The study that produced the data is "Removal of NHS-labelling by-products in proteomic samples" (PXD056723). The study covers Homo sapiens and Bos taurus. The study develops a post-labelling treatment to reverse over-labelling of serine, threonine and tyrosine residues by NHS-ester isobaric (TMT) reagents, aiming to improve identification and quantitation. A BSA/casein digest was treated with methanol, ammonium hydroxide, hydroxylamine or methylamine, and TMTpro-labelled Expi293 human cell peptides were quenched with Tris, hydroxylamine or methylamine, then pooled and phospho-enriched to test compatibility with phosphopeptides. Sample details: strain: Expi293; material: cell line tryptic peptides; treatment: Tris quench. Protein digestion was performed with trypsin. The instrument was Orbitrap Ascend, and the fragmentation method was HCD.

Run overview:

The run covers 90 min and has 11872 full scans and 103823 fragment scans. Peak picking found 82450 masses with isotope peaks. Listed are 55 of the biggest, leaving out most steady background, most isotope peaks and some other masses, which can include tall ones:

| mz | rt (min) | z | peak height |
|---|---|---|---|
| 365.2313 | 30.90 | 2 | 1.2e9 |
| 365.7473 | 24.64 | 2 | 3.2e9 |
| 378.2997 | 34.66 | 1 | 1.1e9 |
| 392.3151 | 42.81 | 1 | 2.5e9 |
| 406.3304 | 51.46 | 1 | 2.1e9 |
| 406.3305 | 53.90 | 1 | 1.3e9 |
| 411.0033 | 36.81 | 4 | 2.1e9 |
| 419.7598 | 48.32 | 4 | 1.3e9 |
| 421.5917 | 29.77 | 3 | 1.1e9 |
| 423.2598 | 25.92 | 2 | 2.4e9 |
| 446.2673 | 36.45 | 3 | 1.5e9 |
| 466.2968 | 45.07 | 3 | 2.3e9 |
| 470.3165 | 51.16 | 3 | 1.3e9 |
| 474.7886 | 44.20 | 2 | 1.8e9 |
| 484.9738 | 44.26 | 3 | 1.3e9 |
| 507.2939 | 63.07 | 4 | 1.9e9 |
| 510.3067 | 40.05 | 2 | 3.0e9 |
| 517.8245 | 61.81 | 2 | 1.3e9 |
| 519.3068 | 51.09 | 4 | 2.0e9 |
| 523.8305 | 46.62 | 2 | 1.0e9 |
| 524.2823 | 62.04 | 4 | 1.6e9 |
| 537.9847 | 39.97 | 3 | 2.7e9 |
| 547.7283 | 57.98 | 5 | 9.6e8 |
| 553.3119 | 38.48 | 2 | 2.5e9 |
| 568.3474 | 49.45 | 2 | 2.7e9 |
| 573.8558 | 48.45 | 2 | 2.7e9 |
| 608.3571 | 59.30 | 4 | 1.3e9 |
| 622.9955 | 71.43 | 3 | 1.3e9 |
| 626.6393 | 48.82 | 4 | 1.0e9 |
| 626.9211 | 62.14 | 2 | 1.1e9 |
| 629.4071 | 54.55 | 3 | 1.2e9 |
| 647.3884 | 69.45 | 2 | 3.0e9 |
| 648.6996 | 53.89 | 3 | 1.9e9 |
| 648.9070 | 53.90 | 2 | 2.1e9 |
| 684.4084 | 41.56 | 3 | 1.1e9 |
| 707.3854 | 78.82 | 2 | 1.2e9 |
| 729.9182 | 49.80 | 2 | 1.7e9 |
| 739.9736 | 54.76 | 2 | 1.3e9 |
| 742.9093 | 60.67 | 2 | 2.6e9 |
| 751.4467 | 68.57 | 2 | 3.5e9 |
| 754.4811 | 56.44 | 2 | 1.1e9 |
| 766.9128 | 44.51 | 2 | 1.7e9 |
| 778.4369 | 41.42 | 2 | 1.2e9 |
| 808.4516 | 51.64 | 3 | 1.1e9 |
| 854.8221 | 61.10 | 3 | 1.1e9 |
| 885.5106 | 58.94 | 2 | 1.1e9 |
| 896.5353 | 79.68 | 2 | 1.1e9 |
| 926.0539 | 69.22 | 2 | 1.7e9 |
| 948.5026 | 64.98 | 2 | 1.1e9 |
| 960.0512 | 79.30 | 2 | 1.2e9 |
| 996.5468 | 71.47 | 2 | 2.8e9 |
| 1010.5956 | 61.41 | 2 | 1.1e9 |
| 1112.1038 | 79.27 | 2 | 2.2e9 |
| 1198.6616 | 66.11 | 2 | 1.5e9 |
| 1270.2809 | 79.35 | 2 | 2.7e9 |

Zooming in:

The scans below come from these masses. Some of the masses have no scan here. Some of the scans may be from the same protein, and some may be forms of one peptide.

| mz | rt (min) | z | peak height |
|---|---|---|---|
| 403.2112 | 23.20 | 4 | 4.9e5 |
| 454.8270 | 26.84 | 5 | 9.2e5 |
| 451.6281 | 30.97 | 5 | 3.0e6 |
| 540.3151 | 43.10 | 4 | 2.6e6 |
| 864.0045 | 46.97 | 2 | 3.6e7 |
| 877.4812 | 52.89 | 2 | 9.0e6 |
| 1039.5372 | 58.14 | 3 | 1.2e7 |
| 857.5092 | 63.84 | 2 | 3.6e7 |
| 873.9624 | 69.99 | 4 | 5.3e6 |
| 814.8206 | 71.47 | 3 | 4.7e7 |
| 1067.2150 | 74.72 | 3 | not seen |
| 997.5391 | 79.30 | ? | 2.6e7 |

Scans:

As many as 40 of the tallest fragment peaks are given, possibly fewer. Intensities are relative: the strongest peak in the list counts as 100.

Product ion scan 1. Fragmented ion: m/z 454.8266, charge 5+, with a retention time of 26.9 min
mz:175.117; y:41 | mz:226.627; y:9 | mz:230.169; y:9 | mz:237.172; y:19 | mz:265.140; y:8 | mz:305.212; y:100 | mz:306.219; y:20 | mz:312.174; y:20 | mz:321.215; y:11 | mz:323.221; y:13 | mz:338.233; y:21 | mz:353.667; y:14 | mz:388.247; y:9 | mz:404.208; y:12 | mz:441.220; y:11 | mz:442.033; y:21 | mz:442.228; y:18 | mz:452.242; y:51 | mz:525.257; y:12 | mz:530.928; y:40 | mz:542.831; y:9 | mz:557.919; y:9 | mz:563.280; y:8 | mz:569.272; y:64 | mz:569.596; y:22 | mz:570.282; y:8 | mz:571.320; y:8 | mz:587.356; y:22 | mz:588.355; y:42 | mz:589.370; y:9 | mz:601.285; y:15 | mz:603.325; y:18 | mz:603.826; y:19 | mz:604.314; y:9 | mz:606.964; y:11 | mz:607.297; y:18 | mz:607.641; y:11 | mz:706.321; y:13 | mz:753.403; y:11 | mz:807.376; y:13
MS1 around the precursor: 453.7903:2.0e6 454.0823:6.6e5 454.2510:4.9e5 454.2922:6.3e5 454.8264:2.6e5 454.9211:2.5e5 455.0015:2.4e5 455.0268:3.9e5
Suggested sequence: (+304.21)-M(+15.99)IDERQQELTHQEHR (0.99)
Protein: Vinculin (VCL, P18206)
Fragment assignments:
175.117 → y1+
305.212 → intact tag
312.174 → y2+
353.667 → y5++
441.220 → y3+
452.242 → b1+
525.257 → y8++
530.928 → y12+++
569.272 → y4+
606.964 → y14+++
607.297 → y14+++ isotope
706.321 → y5+
807.376 → y6+

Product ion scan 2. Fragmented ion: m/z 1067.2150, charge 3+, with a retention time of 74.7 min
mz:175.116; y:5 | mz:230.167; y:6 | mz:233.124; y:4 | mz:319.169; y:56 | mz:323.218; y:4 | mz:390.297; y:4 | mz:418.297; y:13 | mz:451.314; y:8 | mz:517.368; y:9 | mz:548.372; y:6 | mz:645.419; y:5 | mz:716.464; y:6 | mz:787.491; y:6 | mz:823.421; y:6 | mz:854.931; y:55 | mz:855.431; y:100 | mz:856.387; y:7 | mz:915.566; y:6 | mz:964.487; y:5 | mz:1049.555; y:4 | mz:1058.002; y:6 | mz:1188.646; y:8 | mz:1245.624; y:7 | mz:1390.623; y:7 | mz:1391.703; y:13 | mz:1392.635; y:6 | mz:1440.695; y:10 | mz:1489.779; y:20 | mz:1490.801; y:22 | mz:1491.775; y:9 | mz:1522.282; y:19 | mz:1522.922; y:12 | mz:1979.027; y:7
Suggested sequence: (+304.21)-LVQAAQMLQSDPYSVPARDYLIDGSR isolated at M+2 (0.90)
Protein: Vinculin (VCL, P18206)
Fragment assignments:
175.116 → y1+
319.169 → y3+
390.297 → a1+
418.297 → b1+
517.368 → b2+
645.419 → b3+
716.464 → b4+
787.491 → b5+
823.421 → y7+
854.931 → y15++
855.431 → y15++ isotope
915.566 → b6+
1245.624 → y11-NH3+
1489.779 → b11+

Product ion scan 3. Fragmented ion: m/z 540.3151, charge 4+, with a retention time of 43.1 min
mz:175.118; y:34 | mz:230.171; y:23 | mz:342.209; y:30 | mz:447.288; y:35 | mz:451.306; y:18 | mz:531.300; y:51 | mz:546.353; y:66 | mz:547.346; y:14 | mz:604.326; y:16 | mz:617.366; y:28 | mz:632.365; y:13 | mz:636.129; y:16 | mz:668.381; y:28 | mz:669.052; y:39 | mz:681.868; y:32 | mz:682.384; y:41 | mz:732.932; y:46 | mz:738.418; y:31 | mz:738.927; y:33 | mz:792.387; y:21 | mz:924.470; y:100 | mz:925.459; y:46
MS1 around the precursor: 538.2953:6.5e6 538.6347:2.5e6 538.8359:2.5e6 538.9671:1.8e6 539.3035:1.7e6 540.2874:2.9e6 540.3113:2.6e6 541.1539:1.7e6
Suggested sequence: (+304.21)-AAVHLEGK(+304.21)IEQAQR (0.90)
Protein: Vinculin (VCL, P18206)
Fragment assignments:
175.118 → y1+
342.209 → b4++
447.288 → b2+
546.353 → b3+
617.366 → y8++
738.418 → y10++

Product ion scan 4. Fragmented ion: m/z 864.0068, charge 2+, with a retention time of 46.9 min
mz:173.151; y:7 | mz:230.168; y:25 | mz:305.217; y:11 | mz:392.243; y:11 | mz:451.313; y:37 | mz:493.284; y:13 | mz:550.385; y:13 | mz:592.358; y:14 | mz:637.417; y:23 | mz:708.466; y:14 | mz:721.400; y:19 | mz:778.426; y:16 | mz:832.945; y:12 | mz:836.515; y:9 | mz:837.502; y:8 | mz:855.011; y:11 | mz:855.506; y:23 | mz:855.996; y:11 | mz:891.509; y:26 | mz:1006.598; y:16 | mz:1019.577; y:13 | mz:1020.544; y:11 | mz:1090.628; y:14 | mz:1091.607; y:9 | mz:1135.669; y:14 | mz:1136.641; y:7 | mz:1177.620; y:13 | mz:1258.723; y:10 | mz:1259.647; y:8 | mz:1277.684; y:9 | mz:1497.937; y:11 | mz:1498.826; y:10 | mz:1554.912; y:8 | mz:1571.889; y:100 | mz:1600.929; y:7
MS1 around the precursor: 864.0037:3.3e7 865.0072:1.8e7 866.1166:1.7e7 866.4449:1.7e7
Suggested sequence: (+304.21)-STVEGIQASVK(+304.21) (0.99)
Protein: Vinculin (VCL, P18206)
Fragment assignments:
392.243 → b1+
451.313 → y1+
550.385 → y2+
592.358 → b3+
637.417 → y3+
708.466 → y4+
721.400 → b4+
778.426 → b5+
836.515 → y5+
855.011 → precursor-H2O++
855.506 → precursor-NH3++
891.509 → b6+
1019.577 → b7+
1090.628 → b8+
1135.669 → y8+
1177.620 → b9+

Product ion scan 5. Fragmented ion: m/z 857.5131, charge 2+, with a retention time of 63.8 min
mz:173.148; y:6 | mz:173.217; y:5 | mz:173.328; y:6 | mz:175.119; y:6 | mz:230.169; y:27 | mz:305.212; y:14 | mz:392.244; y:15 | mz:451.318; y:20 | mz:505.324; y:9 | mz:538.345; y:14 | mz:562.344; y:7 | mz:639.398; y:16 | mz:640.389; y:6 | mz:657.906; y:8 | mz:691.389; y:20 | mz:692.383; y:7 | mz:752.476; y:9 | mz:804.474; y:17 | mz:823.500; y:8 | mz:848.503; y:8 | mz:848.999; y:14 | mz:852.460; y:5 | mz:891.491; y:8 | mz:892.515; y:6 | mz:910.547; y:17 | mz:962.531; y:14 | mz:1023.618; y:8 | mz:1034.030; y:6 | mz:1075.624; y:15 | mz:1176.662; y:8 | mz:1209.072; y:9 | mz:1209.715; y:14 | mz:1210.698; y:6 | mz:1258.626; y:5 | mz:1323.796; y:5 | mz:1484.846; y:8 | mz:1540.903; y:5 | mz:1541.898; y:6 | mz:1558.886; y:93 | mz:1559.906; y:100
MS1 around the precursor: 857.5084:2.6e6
Suggested sequence: (+304.21)-SLGEISALTSK(+304.21) (0.99)
Protein: Vinculin (VCL, P18206)
Fragment assignments:
305.212 → intact tag
392.244 → b1+
451.318 → y1+
505.324 → b2+
538.345 → y2+
562.344 → b3+
639.398 → y3+
691.389 → b4+
752.476 → y4+
804.474 → b5+
823.500 → y5+
848.503 → precursor-H2O++
848.999 → precursor-NH3++
891.491 → b6+
910.547 → y6+
962.531 → b7+
1023.618 → y7+
1075.624 → b8+
1176.662 → b9+
1209.715 → y9+

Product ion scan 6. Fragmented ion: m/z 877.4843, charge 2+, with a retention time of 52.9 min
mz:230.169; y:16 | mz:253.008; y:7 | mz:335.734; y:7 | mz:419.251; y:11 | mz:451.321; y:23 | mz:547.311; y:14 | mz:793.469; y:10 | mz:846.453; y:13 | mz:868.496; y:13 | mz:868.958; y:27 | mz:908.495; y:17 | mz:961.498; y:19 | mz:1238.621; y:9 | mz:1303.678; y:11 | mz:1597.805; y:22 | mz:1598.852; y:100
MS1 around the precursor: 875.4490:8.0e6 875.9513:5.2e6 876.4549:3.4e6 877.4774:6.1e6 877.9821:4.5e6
Suggested sequence: (+304.21)-NQWIDNVEK(+304.21) (0.99)
Protein: Vinculin (VCL, P18206)
Fragment assignments:
419.251 → b1+
451.321 → y1+
547.311 → b2+
793.469 → y4+
868.958 → precursor-NH3++
908.495 → y5+
961.498 → b5+

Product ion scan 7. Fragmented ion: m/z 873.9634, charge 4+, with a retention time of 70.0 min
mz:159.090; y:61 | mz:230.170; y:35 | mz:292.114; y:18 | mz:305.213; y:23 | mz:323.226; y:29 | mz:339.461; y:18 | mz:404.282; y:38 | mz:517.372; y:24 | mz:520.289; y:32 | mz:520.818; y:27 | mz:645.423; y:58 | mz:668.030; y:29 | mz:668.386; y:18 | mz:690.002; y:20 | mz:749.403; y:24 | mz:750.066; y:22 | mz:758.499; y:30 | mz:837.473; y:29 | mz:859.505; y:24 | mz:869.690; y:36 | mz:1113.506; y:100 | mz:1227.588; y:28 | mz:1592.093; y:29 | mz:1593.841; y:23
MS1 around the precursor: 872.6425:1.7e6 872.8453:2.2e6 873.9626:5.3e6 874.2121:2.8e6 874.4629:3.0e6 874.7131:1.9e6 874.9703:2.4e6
Suggested sequence: (+304.21)-VLQLTSWDEDAWASK(+304.21)DTEAMK(+304.21)R (0.90)
Protein: Vinculin (VCL, P18206)
Fragment assignments:
159.090 → W immonium
305.213 → intact tag
404.282 → b1+
517.372 → b2+
520.289 → y6++
645.423 → b3+
668.030 → y12+++
749.403 → y14+++
758.499 → b4+
837.473 → y9++

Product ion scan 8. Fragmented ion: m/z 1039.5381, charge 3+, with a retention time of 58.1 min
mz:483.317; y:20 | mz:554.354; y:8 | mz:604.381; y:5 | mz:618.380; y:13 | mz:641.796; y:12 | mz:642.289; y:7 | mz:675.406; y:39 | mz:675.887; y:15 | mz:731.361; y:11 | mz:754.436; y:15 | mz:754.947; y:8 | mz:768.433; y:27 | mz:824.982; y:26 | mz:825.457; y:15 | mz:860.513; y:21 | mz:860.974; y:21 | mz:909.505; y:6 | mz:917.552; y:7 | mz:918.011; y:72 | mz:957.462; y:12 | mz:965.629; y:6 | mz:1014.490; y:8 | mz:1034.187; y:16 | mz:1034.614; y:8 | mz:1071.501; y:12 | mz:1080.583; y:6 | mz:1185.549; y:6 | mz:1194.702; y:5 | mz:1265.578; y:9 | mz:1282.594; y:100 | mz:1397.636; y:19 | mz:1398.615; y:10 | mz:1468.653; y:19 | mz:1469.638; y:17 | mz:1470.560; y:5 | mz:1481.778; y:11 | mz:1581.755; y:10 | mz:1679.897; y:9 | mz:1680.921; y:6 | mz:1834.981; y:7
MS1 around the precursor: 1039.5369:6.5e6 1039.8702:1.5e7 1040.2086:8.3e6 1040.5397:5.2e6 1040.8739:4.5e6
Suggested sequence: (+304.21)-K(+304.21)IDAAQNWLADPNGGPEGEEQIR (0.99)
Protein: Vinculin (VCL, P18206)
Fragment assignments:
483.317 → b3++
554.354 → b5++
618.380 → b6++
641.796 → y12++
675.406 → b7++
731.361 → y6+
768.433 → b8++
824.982 → b9++
860.513 → b10++
909.505 → b11-NH3++
918.011 → b11++
957.462 → y8+
965.629 → b3+
1014.490 → y9+
1071.501 → y10+
1080.583 → b15++
1185.549 → y11+
1265.578 → y12-NH3+
1282.594 → y12+
1397.636 → y13+
1468.653 → y14+
1581.755 → y15+

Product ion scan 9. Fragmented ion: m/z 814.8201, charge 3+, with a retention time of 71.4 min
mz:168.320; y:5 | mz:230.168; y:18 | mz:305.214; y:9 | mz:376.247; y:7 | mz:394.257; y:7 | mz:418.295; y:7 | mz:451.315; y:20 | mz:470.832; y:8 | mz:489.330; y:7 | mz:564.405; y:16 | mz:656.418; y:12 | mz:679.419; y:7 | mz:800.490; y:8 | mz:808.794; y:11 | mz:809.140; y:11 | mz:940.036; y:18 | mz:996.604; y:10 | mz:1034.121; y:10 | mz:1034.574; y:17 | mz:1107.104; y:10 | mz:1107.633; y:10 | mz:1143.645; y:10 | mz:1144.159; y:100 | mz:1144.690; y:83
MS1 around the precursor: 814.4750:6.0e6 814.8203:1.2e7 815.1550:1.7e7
Suggested sequence: (+304.21)-ALASQLQDSLK(+304.21)DLK(+304.21) (0.90)
Protein: Vinculin (VCL, P18206)
Fragment assignments:
376.247 → b1+
451.315 → y1+
489.330 → b2+
564.405 → y2+
656.418 → y6++
679.419 → y3+
809.140 → precursor-NH3+++
940.036 → b12++
1034.121 → y13++

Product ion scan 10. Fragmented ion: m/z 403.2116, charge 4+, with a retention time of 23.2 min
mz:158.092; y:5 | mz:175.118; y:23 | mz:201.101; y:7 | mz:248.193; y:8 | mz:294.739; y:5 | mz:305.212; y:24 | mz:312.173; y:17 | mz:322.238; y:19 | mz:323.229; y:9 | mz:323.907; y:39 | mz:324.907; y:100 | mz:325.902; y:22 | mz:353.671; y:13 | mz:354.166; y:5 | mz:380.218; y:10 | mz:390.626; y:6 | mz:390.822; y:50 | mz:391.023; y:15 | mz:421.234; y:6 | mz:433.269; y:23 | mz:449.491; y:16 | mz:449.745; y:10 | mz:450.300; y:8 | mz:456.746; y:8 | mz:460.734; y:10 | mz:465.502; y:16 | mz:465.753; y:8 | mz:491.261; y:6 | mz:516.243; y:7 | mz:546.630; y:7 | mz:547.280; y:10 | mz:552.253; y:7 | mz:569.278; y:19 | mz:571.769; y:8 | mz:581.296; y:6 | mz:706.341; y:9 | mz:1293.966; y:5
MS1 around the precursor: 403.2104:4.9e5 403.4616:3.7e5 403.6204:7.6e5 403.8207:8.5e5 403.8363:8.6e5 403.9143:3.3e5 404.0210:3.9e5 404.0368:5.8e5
Against scan 1, this peptide measures about 660.28 Da lighter. Shared peaks include scan 1's y1+, y2+, y4+ and y5++.
Suggested sequence: (+304.21)-QQELTHQEHR (0.99)
Protein: Vinculin (VCL, P18206)
Fragment assignments:
158.092 → y1-NH3+
175.118 → y1+
305.212 → intact tag
312.173 → y2+
353.671 → y5++
433.269 → b1+
460.734 → y7++
516.243 → y8-H2O++
552.253 → y4-NH3+
569.278 → y4+
706.341 → y5+

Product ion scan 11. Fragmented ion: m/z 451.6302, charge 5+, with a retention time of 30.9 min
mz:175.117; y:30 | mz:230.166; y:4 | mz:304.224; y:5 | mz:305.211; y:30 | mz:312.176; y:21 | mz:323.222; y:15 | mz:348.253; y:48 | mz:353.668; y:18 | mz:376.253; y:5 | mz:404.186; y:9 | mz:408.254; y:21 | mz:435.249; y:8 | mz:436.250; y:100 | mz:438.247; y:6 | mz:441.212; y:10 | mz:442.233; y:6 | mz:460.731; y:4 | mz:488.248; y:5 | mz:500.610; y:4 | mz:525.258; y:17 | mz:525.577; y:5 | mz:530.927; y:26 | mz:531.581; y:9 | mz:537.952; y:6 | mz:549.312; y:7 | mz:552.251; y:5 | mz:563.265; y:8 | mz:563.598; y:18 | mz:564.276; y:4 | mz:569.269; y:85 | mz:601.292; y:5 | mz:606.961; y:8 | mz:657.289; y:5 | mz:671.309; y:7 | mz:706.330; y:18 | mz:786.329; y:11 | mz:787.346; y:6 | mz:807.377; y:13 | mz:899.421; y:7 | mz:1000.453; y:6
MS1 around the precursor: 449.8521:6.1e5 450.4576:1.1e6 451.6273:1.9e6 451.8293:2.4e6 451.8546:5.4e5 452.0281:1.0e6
Relative to scan 1, the neutral mass is about 15.98 Da lighter. Recurring here: that scan's y3+, y4+, y5+, y5++, y6+, y8++, y12+++ and y14+++. Shifted by that mass: scan 1's b1+ to 436.250.
Suggested sequence: (+304.21)-MIDERQQELTHQEHR (0.99)
Protein: Vinculin (VCL, P18206)
Fragment assignments:
175.117 → y1+
305.211 → intact tag
312.176 → y2+
353.668 → y5++
404.186 → y6++
408.254 → a1+
436.250 → b1+
441.212 → y3+
460.731 → y7++
525.258 → y8++
530.927 → y12+++
552.251 → y4-NH3+
569.269 → y4+
606.961 → y14+++
706.330 → y5+
807.377 → y6+

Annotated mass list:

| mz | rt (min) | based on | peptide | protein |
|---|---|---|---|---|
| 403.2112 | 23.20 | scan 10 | (+304.21)-QQELTHQEHR | VCL |
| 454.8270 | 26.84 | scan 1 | (+304.21)-M(+15.99)IDERQQELTHQEHR | VCL |
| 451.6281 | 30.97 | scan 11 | (+304.21)-MIDERQQELTHQEHR | VCL |
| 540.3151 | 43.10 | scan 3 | (+304.21)-AAVHLEGK(+304.21)IEQAQR | VCL |
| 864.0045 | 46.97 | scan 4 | (+304.21)-STVEGIQASVK(+304.21) | VCL |
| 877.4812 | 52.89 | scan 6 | (+304.21)-NQWIDNVEK(+304.21) | VCL |
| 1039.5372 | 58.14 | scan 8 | (+304.21)-K(+304.21)IDAAQNWLADPNGGPEGEEQIR | VCL |
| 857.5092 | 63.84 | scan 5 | (+304.21)-SLGEISALTSK(+304.21) | VCL |
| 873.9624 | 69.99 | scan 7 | (+304.21)-VLQLTSWDEDAWASK(+304.21)DTEAMK(+304.21)R | VCL |
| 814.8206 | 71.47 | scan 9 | (+304.21)-ALASQLQDSLK(+304.21)DLK(+304.21) | VCL |
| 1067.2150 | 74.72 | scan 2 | (+304.21)-LVQAAQMLQSDPYSVPARDYLIDGSR isolated at M+2 | VCL |
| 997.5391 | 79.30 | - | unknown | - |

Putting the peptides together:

- Scans 1, 2, 3, 4, 5, 6, 7, 8, 9, 10 and 11: 10 peptides of Vinculin (VCL, P18206). These scans cover residues 88-113, 174-188, 247-268, 387-409, 434-444, 489-502, 571-584, 656-666 and 700-708 of its 1134 residues.